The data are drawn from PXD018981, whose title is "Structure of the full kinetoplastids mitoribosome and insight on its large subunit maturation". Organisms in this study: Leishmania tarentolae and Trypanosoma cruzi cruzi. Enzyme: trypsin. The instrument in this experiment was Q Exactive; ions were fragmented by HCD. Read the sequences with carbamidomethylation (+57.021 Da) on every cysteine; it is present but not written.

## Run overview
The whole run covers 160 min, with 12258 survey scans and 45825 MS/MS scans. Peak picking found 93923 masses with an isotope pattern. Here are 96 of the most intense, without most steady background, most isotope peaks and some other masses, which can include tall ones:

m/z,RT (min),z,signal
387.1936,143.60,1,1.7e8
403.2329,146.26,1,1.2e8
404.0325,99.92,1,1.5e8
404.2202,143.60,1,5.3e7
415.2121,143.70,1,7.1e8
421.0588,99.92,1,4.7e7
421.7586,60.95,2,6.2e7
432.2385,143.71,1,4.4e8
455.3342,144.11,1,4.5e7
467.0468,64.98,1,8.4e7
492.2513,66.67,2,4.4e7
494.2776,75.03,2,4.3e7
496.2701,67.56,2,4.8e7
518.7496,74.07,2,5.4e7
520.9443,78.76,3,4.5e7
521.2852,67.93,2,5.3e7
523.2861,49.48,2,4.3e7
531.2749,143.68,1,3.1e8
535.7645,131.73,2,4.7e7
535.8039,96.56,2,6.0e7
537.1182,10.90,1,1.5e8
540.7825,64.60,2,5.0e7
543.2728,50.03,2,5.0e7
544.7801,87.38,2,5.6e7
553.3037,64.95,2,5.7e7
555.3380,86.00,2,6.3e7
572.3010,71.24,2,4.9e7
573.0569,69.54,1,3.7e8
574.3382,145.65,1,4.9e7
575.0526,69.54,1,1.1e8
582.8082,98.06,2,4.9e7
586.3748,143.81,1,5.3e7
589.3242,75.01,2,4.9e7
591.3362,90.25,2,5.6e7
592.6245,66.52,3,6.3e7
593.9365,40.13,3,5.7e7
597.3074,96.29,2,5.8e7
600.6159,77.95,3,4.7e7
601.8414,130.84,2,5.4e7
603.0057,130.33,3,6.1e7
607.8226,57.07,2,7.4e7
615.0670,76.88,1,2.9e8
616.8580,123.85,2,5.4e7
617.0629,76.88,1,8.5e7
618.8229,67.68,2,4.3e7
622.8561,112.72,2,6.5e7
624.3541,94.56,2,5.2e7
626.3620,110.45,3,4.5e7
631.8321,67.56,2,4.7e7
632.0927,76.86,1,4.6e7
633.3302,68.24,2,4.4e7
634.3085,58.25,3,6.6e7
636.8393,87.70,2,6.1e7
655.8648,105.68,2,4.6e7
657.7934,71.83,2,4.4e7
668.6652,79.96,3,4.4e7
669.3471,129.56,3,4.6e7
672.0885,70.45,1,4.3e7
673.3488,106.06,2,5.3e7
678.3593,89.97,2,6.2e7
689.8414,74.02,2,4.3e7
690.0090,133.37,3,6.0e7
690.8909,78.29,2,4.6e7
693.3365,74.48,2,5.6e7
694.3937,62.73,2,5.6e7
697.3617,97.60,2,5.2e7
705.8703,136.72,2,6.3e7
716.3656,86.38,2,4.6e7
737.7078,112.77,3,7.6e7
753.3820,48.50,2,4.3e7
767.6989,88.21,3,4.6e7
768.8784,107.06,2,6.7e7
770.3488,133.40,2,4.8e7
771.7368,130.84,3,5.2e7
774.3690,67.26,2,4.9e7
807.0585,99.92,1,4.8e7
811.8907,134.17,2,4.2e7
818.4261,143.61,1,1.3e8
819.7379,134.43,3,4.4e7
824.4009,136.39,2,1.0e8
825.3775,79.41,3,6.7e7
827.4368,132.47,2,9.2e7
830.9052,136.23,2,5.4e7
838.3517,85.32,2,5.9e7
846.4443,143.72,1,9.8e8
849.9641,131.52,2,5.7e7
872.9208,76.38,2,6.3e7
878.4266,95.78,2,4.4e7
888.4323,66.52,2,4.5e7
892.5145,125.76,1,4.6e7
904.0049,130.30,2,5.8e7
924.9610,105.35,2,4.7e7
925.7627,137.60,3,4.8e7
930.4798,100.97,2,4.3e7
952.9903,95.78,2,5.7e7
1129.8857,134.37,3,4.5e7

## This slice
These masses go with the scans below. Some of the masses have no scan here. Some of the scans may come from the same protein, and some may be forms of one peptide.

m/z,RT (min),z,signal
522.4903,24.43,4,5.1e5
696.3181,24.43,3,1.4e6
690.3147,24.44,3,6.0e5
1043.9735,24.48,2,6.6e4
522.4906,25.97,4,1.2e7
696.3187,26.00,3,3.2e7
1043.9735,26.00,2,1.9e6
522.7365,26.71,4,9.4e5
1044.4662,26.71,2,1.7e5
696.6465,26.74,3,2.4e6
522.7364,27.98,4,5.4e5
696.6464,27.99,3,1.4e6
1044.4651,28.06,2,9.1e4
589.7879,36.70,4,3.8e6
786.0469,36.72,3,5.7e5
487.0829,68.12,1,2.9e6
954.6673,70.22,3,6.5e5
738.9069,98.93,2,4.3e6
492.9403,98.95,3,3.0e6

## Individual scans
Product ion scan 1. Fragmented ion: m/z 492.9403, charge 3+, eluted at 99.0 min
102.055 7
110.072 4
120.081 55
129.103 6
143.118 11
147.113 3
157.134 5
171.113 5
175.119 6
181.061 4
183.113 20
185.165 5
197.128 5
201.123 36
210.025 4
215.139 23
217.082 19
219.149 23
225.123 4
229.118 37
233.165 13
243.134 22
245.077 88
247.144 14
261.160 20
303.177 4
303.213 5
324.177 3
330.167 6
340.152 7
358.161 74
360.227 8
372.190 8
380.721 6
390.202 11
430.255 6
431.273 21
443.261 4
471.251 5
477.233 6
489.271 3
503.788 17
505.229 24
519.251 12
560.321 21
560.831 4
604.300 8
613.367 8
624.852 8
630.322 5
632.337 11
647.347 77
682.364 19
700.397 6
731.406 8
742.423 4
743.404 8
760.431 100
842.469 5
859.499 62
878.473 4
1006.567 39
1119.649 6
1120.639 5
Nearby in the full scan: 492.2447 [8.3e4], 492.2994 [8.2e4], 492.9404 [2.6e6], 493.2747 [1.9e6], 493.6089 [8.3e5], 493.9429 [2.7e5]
Candidate: IDELFVLSEQRK 0.99
Protein: Uncharacterized protein (LtaPh_0305800, A0A640K7D3)
Fragment ions:
y(1)	147.113
y(2)	303.213
y(3)	431.273
y(4)	560.321
y(5)	647.347
y(5) 2+	324.177
y(6)	760.431
y(6) 2+	380.721
y(7)	859.499
y(7) 2+	430.255
y(8)	1006.567
y(8) 2+	503.788
y(9)	1119.649
y(10) 2+	624.852
y(11) 2+	682.364
b(2)	229.118
b(3)	358.161
y(1)-H2O	129.103
y(5)-NH3	630.322
y(6)-H2O	742.423
y(6)-NH3	743.404
y(7)-NH3	842.469
b(3)-H2O	340.152
a(2)	201.123
a(3)	330.167
int(EL-CO)	215.139
int(SE)	217.082
int(FV-CO)	219.149
int(EL-H2O)	225.123
int(LF-CO)	233.165
int(EL)	243.134
int(DE)	245.077
int(FV)	247.144
int(LF)	261.160
int(LFV)	360.227
int(ELF-H2O)	372.190
int(ELF)	390.202
int(ELFV)	489.271
int(DELF)	505.229
imm E	102.055
imm F	120.081

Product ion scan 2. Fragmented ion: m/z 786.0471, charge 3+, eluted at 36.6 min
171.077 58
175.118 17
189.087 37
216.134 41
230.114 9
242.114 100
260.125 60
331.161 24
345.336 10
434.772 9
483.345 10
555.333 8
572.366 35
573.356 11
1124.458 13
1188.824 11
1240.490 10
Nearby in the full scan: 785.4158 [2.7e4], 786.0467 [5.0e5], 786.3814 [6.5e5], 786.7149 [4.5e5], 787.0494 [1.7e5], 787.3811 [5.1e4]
Candidate: STAASKDAVEDGNNAHTDQRLR 0.60
Protein: Uncharacterized protein (LtaPh_0305800, A0A640K7D3), if the peptide is right
Fragment ions:
y(1)	175.118
y(4)	572.366
b(2)	189.087
b(3)	260.125
b(4)	331.161
y(4)-NH3	555.333
b(2)-H2O	171.077
b(3)-H2O	242.114
int(SK)	216.134
int(AAS)	230.114

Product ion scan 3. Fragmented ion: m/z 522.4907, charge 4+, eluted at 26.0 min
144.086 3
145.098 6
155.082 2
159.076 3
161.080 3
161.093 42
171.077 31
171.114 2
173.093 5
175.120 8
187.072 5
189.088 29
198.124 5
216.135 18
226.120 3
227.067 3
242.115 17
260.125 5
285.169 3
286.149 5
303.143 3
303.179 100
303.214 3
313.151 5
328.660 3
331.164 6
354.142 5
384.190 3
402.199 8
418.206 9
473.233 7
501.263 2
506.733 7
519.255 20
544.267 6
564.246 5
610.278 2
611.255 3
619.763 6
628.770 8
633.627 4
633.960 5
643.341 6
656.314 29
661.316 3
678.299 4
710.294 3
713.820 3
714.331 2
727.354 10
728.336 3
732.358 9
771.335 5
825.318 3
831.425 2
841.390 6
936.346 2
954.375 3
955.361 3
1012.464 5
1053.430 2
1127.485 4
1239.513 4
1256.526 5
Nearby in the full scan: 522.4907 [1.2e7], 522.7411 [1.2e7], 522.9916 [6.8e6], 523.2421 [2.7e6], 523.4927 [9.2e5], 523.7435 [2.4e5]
Candidate: STAASKDAVEDGNNAHTDQR 0.99
Protein: Uncharacterized protein (LtaPh_0305800, A0A640K7D3)
Fragment ions:
y(1)	175.120
y(2)	303.179
y(3)	418.206
y(4)	519.255
y(5)	656.314
y(5) 2+	328.660
y(6)	727.354
y(7)	841.390
y(9)	1012.464
y(9) 2+	506.733
y(10)	1127.485
y(10) 2+	564.246
y(11)	1256.526
y(11) 2+	628.770
y(12) 2+	678.299
y(13) 2+	713.820
y(14) 2+	771.335
y(18) 3+	633.627
b(2)	189.088
b(3)	260.125
b(4)	331.164
b(7)	661.316
b(8)	732.358
b(9)	831.425
y(2)-H2O	285.169
y(2)-NH3	286.149
y(11)-NH3	1239.513
y(11)-H2O 2+	619.763
b(2)-H2O	171.077
b(3)-H2O	242.115
b(4)-H2O	313.151
a(2)	161.093
int(TA-CO)	145.098
int(TA-H2O)	155.082
int(AS)	159.076
int(AV)	171.114
int(TA)	173.093
int(DA)	187.072
int(SK-H2O)	198.124
int(SK)	216.135
int(HTD)	354.142
int(ASKD)	402.199
y(18) 3+ isotope	633.960

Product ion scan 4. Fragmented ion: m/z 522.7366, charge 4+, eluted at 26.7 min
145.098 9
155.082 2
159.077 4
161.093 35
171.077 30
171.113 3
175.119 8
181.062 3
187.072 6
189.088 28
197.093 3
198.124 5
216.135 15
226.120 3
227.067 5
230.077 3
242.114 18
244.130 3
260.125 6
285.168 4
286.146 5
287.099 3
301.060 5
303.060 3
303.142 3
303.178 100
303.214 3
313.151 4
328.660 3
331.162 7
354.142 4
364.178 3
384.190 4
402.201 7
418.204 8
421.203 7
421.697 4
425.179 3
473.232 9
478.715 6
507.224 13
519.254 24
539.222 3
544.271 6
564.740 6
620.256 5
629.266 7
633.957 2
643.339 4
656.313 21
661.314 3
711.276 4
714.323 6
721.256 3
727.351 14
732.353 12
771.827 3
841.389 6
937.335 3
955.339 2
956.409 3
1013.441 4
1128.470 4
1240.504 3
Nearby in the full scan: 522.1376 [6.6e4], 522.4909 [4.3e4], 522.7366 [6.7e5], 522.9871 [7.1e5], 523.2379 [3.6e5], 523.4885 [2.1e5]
Compared with scan 3, the neutral mass is about 0.98 Da heavier. Recurring here: scan 3's y(1), y(2), y(3), y(4), y(5), y(5) 2+, y(6) and y(7). Shifted by that mass, divided by the ion's charge: that scan's y(9) to 1013.441, y(9) 2+ to 507.224, y(10) to 1128.470, y(10) 2+ to 564.740, y(11) 2+ to 629.266.
Candidate: STAASKDAVEDGN[Deamidated]NAHTDQR 0.90; STAASKDAVEDGNN[Deamidated]AHTDQR 0.05
Protein: Uncharacterized protein (LtaPh_0305800, A0A640K7D3)
Fragment ions (first sequence):
y(1)	175.119
y(2)	303.178
y(3)	418.204
y(4)	519.254
y(5)	656.313
y(5) 2+	328.660
y(6)	727.351
y(6) 2+	364.178
y(7)	841.389
y(7) 2+	421.203
y(8) 2+	478.715
y(9)	1013.441
y(9) 2+	507.224
y(10)	1128.470
y(10) 2+	564.740
y(11) 2+	629.266
y(14) 2+	771.827
y(18) 3+	633.957
b(2)	189.088
b(3)	260.125
b(4)	331.162
b(7)	661.314
b(8)	732.353
y(2)-H2O	285.168
y(11)-H2O 2+	620.256
b(2)-H2O	171.077
b(3)-H2O	242.114
b(4)-H2O	313.151
a(2)	161.093
int(AS)	159.077
int(AV)	171.113
int(DA)	187.072
int(SK-H2O)	198.124
int(SK)	216.135
int(N[Deamidated]N)	230.077
int(KD)	244.130
int(GN[Deamidated]N)	287.099
int(HTD)	354.142
int(ASKD)	402.201
int(AHTD)	425.179

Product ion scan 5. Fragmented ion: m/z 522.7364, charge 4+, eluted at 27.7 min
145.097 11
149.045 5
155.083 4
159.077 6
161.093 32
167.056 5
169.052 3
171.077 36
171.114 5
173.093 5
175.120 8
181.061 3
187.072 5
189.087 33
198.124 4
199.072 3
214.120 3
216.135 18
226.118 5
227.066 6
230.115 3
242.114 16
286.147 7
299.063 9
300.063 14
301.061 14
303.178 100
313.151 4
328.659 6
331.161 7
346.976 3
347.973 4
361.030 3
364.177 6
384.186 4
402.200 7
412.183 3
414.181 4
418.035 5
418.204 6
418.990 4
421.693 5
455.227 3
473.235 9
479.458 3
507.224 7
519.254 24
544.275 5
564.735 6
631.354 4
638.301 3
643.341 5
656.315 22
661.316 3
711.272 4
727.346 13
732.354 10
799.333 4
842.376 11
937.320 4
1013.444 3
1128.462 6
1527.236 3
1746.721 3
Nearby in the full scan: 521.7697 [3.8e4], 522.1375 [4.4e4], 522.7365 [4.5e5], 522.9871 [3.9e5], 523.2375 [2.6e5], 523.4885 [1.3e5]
The same precursor as scan 4. A modification may sit on another residue here, which would move the fragments between the two sites. Shared peaks include scan 4's y(5), y(5) 2+, y(6), y(6) 2+, y(9), y(9) 2+, y(10) and y(10) 2+.
Candidate: STAASKDAVEDGNN[Deamidated]AHTDQR 0.99
Protein: Uncharacterized protein (LtaPh_0305800, A0A640K7D3)
Fragment ions:
y(1)	175.120
y(2)	303.178
y(3)	418.204
y(4)	519.254
y(5)	656.315
y(5) 2+	328.659
y(6)	727.346
y(6) 2+	364.177
y(7)	842.376
y(7) 2+	421.693
y(9)	1013.444
y(9) 2+	507.224
y(10)	1128.462
y(10) 2+	564.735
b(2)	189.087
b(4)	331.161
b(7)	661.316
b(8)	732.354
y(2)-NH3	286.147
y(5)-H2O	638.301
b(2)-H2O	171.077
b(3)-H2O	242.114
b(4)-H2O	313.151
a(2)	161.093
int(TA-CO)	145.097
int(TA-H2O)	155.083
int(AS)	159.077
int(AV)	171.114
int(TA)	173.093
int(DA)	187.072
int(SK-H2O)	198.124
int(SK)	216.135
int(AAS)	230.115
int(ASKD)	402.200

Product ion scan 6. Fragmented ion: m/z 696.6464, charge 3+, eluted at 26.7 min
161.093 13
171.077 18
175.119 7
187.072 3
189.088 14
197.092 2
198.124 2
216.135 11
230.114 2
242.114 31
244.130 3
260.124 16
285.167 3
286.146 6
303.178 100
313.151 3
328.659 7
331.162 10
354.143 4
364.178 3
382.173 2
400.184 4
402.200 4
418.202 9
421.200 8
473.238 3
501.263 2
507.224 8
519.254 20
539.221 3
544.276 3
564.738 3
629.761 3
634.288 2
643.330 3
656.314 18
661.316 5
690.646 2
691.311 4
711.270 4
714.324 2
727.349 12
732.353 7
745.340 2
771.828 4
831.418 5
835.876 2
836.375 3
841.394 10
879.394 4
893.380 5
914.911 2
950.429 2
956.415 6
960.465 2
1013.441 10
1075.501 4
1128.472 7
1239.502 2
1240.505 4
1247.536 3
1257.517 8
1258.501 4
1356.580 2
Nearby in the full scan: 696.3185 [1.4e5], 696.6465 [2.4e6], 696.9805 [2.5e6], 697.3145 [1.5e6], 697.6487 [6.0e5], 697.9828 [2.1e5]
The same neutral mass as scan 4, at another charge and at about the same time. Shared peaks include scan 4's y(6) 2+, y(7), y(7) 2+, y(9), y(9) 2+, y(10), y(10) 2+ and y(14) 2+.
Candidate: STAASKDAVEDGN[Deamidated]NAHTDQR 0.99
Protein: Uncharacterized protein (LtaPh_0305800, A0A640K7D3)
Fragment ions:
y(1)	175.119
y(2)	303.178
y(3)	418.202
y(4)	519.254
y(5)	656.314
y(5) 2+	328.659
y(6)	727.349
y(6) 2+	364.178
y(7)	841.394
y(7) 2+	421.200
y(8)	956.415
y(9)	1013.441
y(9) 2+	507.224
y(10)	1128.472
y(10) 2+	564.738
y(11)	1257.517
y(12)	1356.580
y(14) 2+	771.828
y(16) 2+	879.394
y(17) 2+	914.911
y(18) 2+	950.429
b(2)	189.088
b(3)	260.124
b(4)	331.162
b(7)	661.316
b(8)	732.353
b(9)	831.418
b(10)	960.465
b(11)	1075.501
b(13)	1247.536
b(17) 2+	835.876
b(18) 2+	893.380
y(2)-H2O	285.167
y(11)-H2O	1239.502
b(2)-H2O	171.077
b(3)-H2O	242.114
b(4)-H2O	313.151
b(5)-H2O	400.184
a(2)	161.093
parent-H2O 3+	690.646
int(DA)	187.072
int(SK-H2O)	198.124
int(SK)	216.135
int(AAS)	230.114
int(KD)	244.130
int(HTD)	354.143
int(ASKD)	402.200
b(17) 2+ isotope	836.375

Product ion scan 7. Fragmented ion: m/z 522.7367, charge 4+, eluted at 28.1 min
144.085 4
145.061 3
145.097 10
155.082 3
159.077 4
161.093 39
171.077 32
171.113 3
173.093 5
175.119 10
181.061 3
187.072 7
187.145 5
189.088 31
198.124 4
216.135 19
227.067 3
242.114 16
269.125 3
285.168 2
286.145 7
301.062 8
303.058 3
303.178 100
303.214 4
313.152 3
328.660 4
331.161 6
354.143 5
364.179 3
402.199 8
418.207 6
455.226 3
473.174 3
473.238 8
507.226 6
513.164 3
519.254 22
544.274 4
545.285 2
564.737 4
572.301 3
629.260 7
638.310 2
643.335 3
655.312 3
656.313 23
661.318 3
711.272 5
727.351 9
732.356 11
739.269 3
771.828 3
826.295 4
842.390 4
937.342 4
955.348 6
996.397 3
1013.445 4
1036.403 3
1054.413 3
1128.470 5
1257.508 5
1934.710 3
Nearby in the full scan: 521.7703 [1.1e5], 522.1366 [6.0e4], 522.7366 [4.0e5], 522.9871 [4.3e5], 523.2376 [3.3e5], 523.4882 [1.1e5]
The same neutral mass as scan 6, in a different charge state. A modification may sit on another residue here, which would move the fragments between the two sites. The peaks in common include scan 6's y(6), y(6) 2+, y(9), y(9) 2+, y(10), y(10) 2+, y(11) and y(14) 2+.
Candidate: STAASKDAVEDGNN[Deamidated]AHTDQR 0.80; STAASKDAVEDGN[Deamidated]NAHTDQR 0.15
Protein: Uncharacterized protein (LtaPh_0305800, A0A640K7D3)
Fragment ions (first sequence):
y(1)	175.119
y(2)	303.178
y(3)	418.207
y(4)	519.254
y(5)	656.313
y(5) 2+	328.660
y(6)	727.351
y(6) 2+	364.179
y(9)	1013.445
y(9) 2+	507.226
y(10)	1128.470
y(10) 2+	564.737
y(11)	1257.508
y(11) 2+	629.260
y(14) 2+	771.828
b(2)	189.088
b(4)	331.161
b(7)	661.318
b(8)	732.356
y(2)-H2O	285.168
b(2)-H2O	171.077
b(3)-H2O	242.114
b(4)-H2O	313.152
a(2)	161.093
int(TA-CO)	145.097
int(TA-H2O)	155.082
int(AS)	159.077
int(AV)	171.113
int(TA)	173.093
int(DA)	187.072
int(SK-H2O)	198.124
int(SK)	216.135
int(HTD)	354.143
int(ASKD)	402.199

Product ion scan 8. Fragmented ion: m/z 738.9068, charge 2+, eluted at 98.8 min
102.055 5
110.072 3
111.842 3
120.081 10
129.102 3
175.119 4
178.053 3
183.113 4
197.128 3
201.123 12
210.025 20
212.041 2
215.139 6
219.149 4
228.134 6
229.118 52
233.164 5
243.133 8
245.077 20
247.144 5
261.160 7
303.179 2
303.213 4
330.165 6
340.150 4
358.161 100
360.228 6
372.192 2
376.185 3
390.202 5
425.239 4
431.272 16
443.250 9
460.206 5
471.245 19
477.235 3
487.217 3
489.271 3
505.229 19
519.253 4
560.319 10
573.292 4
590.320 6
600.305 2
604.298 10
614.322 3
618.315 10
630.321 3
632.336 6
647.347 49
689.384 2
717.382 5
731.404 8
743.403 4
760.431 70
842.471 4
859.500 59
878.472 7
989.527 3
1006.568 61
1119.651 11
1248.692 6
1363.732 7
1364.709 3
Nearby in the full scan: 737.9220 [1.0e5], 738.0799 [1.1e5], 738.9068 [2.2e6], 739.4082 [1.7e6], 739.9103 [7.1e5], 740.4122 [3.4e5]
Same neutral mass as scan 1, in a different charge state and at about the same time. Recurring here: that scan's y(2), y(3), y(4), y(5), y(6), y(7), y(8) and y(9).
Candidate: IDELFVLSEQRK 0.99
Protein: Uncharacterized protein (LtaPh_0305800, A0A640K7D3)
Fragment ions:
y(2)	303.213
y(3)	431.272
y(4)	560.319
y(5)	647.347
y(6)	760.431
y(7)	859.500
y(8)	1006.568
y(9)	1119.651
y(10)	1248.692
y(11)	1363.732
b(2)	229.118
b(3)	358.161
b(4)	471.245
b(5)	618.315
b(6)	717.382
y(1)-H2O	129.102
y(5)-NH3	630.321
y(6)-NH3	743.403
y(7)-NH3	842.471
b(3)-H2O	340.150
b(5)-H2O	600.305
a(2)	201.123
a(3)	330.165
a(4)	443.250
a(5)	590.320
a(6)	689.384
int(EL-CO)	215.139
int(FV-CO)	219.149
int(LF-CO)	233.164
int(EL)	243.133
int(DE)	245.077
int(FV)	247.144
int(LF)	261.160
int(LFV)	360.228
int(ELF-H2O)	372.192
int(ELF)	390.202
int(ELFV)	489.271
int(DELF)	505.229
imm E	102.055
imm F	120.081

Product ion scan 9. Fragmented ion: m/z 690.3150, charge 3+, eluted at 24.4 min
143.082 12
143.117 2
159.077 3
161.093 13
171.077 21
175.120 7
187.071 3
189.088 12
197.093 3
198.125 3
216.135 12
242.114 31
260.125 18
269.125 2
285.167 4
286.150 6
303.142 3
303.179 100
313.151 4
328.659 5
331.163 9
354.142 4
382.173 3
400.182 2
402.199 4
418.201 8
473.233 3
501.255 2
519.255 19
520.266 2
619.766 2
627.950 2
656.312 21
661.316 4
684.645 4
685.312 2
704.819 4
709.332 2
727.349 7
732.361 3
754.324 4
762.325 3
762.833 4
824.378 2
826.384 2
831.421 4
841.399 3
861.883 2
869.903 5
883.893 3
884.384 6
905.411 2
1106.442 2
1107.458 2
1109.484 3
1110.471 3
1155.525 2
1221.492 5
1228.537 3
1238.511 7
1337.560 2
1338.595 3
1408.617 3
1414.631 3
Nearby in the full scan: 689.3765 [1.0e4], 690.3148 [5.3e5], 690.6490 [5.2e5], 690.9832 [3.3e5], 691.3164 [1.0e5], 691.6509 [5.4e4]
Relative to scan 3, the neutral mass is about 18.01 Da lighter. Recurring here: that scan's b(9), y(1), y(2), y(4), y(5), y(5) 2+, y(6) and y(7). Shifted by that mass, divided by the ion's charge: scan 3's y(10) to 1109.484, y(11) to 1238.511, y(11) 2+ to 619.766, y(13) 2+ to 704.819, y(14) 2+ to 762.325.
Candidate: STAASKDAVED[Dehydrated]GNNAHTDQR 0.75; STAASKDAVE[Dehydrated]DGNNAHTDQR 0.15
Protein: Uncharacterized protein (LtaPh_0305800, A0A640K7D3)
Fragment ions (first sequence):
y(1)	175.120
y(2)	303.179
y(4)	519.255
y(5)	656.312
y(5) 2+	328.659
y(6)	727.349
y(7)	841.399
y(10)	1109.484
y(11)	1238.511
y(11) 2+	619.766
y(12)	1337.560
y(13)	1408.617
y(13) 2+	704.819
y(14) 2+	762.325
y(16) 2+	869.903
y(17) 2+	905.411
b(2)	189.088
b(3)	260.125
b(4)	331.163
b(5)	418.201
b(7)	661.316
b(8)	732.361
b(9)	831.421
b(13)	1228.537
b(17) 2+	826.384
b(18) 2+	883.893
y(2)-H2O	285.167
y(2)-NH3	286.150
y(6)-H2O	709.332
y(7)-NH3	824.378
y(11)-NH3	1221.492
b(2)-H2O	171.077
b(3)-H2O	242.114
b(4)-H2O	313.151
b(5)-H2O	400.182
a(2)	161.093
parent-NH3 3+	684.645
int(AA)	143.082
int(AS)	159.077
int(DA)	187.071
int(SK-H2O)	198.125
int(SK)	216.135
int(HTD)	354.142
int(ASKD)	402.199
y(14) 2+ isotope	762.833

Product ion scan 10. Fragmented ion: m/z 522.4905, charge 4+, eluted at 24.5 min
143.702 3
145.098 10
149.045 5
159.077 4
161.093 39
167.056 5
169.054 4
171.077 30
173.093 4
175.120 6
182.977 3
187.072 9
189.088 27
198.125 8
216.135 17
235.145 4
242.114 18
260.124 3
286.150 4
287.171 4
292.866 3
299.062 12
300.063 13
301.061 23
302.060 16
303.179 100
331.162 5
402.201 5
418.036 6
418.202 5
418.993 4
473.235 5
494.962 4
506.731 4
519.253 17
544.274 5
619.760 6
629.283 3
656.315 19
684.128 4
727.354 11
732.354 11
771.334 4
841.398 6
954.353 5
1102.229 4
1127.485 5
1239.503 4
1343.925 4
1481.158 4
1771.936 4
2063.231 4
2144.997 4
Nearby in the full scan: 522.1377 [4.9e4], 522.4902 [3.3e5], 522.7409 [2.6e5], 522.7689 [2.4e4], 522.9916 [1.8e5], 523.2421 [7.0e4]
The same precursor as scan 3. Shared peaks include scan 3's y(3), y(4), y(5), y(6), y(7), y(9) 2+, y(10) and y(14) 2+.
Candidate: STAASKDAVEDGNNAHTDQR 0.99
Protein: Uncharacterized protein (LtaPh_0305800, A0A640K7D3)
Fragment ions:
y(1)	175.120
y(2)	303.179
y(3)	418.202
y(4)	519.253
y(5)	656.315
y(6)	727.354
y(7)	841.398
y(9) 2+	506.731
y(10)	1127.485
y(14) 2+	771.334
b(2)	189.088
b(3)	260.124
b(4)	331.162
b(8)	732.354
y(2)-NH3	286.150
y(11)-NH3	1239.503
y(11)-H2O 2+	619.760
b(2)-H2O	171.077
b(3)-H2O	242.114
a(2)	161.093
int(TA-CO)	145.098
int(AS)	159.077
int(TA)	173.093
int(DA)	187.072
int(SK-H2O)	198.125
int(SK)	216.135
int(ASK)	287.171
int(ASKD)	402.201

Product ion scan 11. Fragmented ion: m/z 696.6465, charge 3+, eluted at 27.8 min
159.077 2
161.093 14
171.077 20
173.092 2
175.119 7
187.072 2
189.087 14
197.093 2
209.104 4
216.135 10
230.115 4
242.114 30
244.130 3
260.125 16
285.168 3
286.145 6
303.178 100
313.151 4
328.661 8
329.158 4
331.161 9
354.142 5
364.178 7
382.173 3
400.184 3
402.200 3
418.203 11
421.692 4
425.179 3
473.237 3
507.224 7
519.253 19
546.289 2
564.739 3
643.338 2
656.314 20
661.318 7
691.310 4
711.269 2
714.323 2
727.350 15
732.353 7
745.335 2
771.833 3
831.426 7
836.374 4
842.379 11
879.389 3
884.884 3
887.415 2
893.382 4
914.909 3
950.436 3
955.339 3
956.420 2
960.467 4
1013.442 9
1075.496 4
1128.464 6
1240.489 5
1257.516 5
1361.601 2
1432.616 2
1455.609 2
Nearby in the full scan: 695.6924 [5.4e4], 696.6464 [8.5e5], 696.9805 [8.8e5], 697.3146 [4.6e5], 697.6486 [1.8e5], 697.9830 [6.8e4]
The same precursor as scan 6. A modification may sit on another residue here, which would move the fragments between the two sites. Shared peaks include that scan's y(9) 2+, y(10), y(10) 2+, y(11), y(14) 2+, y(16) 2+, y(17) 2+ and y(18) 2+.
Candidate: STAASKDAVEDGNN[Deamidated]AHTDQR 0.99
Protein: Uncharacterized protein (LtaPh_0305800, A0A640K7D3)
Fragment ions:
y(1)	175.119
y(2)	303.178
y(3)	418.203
y(4)	519.253
y(5)	656.314
y(5) 2+	328.661
y(6)	727.350
y(6) 2+	364.178
y(7)	842.379
y(7) 2+	421.692
y(8)	956.420
y(9)	1013.442
y(9) 2+	507.224
y(10)	1128.464
y(10) 2+	564.739
y(11)	1257.516
y(14) 2+	771.833
y(16) 2+	879.389
y(17) 2+	914.909
y(18) 2+	950.436
b(2)	189.087
b(3)	260.125
b(4)	331.161
b(6)	546.289
b(7)	661.318
b(8)	732.353
b(9)	831.426
b(10)	960.467
b(11)	1075.496
b(14)	1361.601
b(15)	1432.616
b(18) 2+	893.382
y(2)-H2O	285.168
y(11)-NH3	1240.489
b(2)-H2O	171.077
b(3)-H2O	242.114
b(4)-H2O	313.151
b(5)-H2O	400.184
a(2)	161.093
int(AS)	159.077
int(TA)	173.092
int(DA)	187.072
int(AH)	209.104
int(SK)	216.135
int(AAS)	230.115
int(KD)	244.130
int(HTD)	354.142
int(ASKD)	402.200
int(N[Deamidated]AHT)	425.179

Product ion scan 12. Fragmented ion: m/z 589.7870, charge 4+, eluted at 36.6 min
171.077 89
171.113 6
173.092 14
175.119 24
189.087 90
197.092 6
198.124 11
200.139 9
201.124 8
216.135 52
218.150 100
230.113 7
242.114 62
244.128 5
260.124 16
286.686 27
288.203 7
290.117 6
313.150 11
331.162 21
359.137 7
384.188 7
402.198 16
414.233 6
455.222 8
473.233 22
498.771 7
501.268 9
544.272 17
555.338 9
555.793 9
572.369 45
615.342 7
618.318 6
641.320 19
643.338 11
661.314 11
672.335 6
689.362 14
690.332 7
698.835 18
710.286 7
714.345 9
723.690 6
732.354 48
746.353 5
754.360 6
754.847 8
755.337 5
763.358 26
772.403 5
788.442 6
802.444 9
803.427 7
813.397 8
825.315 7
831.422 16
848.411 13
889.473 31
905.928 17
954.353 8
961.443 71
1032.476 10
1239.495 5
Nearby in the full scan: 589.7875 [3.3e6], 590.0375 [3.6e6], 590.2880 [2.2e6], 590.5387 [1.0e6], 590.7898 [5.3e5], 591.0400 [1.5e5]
Compared with scan 3, the neutral mass is about 269.19 Da heavier. Recurring here: scan 3's b(2), b(3), b(4), b(7), b(8), b(9) and y(1). Shifted by that mass, divided by the ion's charge: scan 3's y(2) to 572.369 (y(4) here), y(4) to 788.442 (y(6) here), y(9) 2+ to 641.320 (y(11) 2+ here), y(10) 2+ to 698.835 (y(12) 2+ here), y(11) 2+ to 763.358 (y(13) 2+ here).
Candidate: STAASKDAVEDGNNAHTDQRLR 0.99
Protein: Uncharacterized protein (LtaPh_0305800, A0A640K7D3)
Fragment ions:
y(1)	175.119
y(2)	288.203
y(4)	572.369
y(4) 2+	286.686
y(6)	788.442
y(8) 2+	498.771
y(9) 2+	555.793
y(11) 2+	641.320
y(12) 2+	698.835
y(13) 2+	763.358
y(15) 2+	848.411
y(16) 2+	905.928
b(2)	189.087
b(3)	260.124
b(4)	331.162
b(7)	661.314
b(8)	732.354
b(9)	831.422
y(4)-NH3	555.338
y(12)-NH3 2+	690.332
y(13)-H2O 2+	754.360
y(13)-NH3 2+	754.847
b(2)-H2O	171.077
b(3)-H2O	242.114
b(4)-H2O	313.150
b(8)-H2O	714.345
a(9)	803.427
int(AV)	171.113
int(TA)	173.092
int(SK-H2O)	198.124
int(SK)	216.135
int(AAS)	230.113
int(KD)	244.128
int(ASKD)	402.198
int(KDAV)	414.233

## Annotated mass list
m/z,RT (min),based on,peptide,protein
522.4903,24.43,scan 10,STAASKDAVEDGNNAHTDQR,Uncharacterized protein (A0A640K7D3)
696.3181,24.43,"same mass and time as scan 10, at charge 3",STAASKDAVEDGNNAHTDQR,Uncharacterized protein (A0A640K7D3)
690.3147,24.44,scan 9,STAASKDAVED[Dehydrated]GNNAHTDQR (site uncertain),Uncharacterized protein (A0A640K7D3)
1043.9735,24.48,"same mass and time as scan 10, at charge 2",STAASKDAVEDGNNAHTDQR,Uncharacterized protein (A0A640K7D3)
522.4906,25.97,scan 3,STAASKDAVEDGNNAHTDQR,Uncharacterized protein (A0A640K7D3)
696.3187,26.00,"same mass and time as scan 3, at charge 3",STAASKDAVEDGNNAHTDQR,Uncharacterized protein (A0A640K7D3)
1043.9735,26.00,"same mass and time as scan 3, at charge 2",STAASKDAVEDGNNAHTDQR,Uncharacterized protein (A0A640K7D3)
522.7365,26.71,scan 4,STAASKDAVEDGN[Deamidated]NAHTDQR (site uncertain),Uncharacterized protein (A0A640K7D3)
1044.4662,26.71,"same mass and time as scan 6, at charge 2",STAASKDAVEDGN[Deamidated]NAHTDQR,Uncharacterized protein (A0A640K7D3)
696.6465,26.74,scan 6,STAASKDAVEDGN[Deamidated]NAHTDQR,Uncharacterized protein (A0A640K7D3)
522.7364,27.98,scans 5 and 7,STAASKDAVEDGNN[Deamidated]AHTDQR,Uncharacterized protein (A0A640K7D3)
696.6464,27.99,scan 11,STAASKDAVEDGNN[Deamidated]AHTDQR,Uncharacterized protein (A0A640K7D3)
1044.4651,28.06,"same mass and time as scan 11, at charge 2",STAASKDAVEDGNN[Deamidated]AHTDQR,Uncharacterized protein (A0A640K7D3)
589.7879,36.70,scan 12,STAASKDAVEDGNNAHTDQRLR,Uncharacterized protein (A0A640K7D3)
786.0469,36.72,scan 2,STAASKDAVEDGNNAHTDQRLR (uncertain),"Uncharacterized protein (A0A640K7D3), if the peptide is right"
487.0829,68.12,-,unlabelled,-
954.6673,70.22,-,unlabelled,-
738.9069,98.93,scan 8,IDELFVLSEQRK,Uncharacterized protein (A0A640K7D3)
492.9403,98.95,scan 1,IDELFVLSEQRK,Uncharacterized protein (A0A640K7D3)

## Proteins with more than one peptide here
- Scans 1, 3, 4, 5, 6, 7, 8, 9, 10, 11 and 12: 3 peptides of Uncharacterized protein (LtaPh_0305800, A0A640K7D3). These scans cover residues 256-277 and 323-334 of its 388 residues. Scan 2 may belong here too.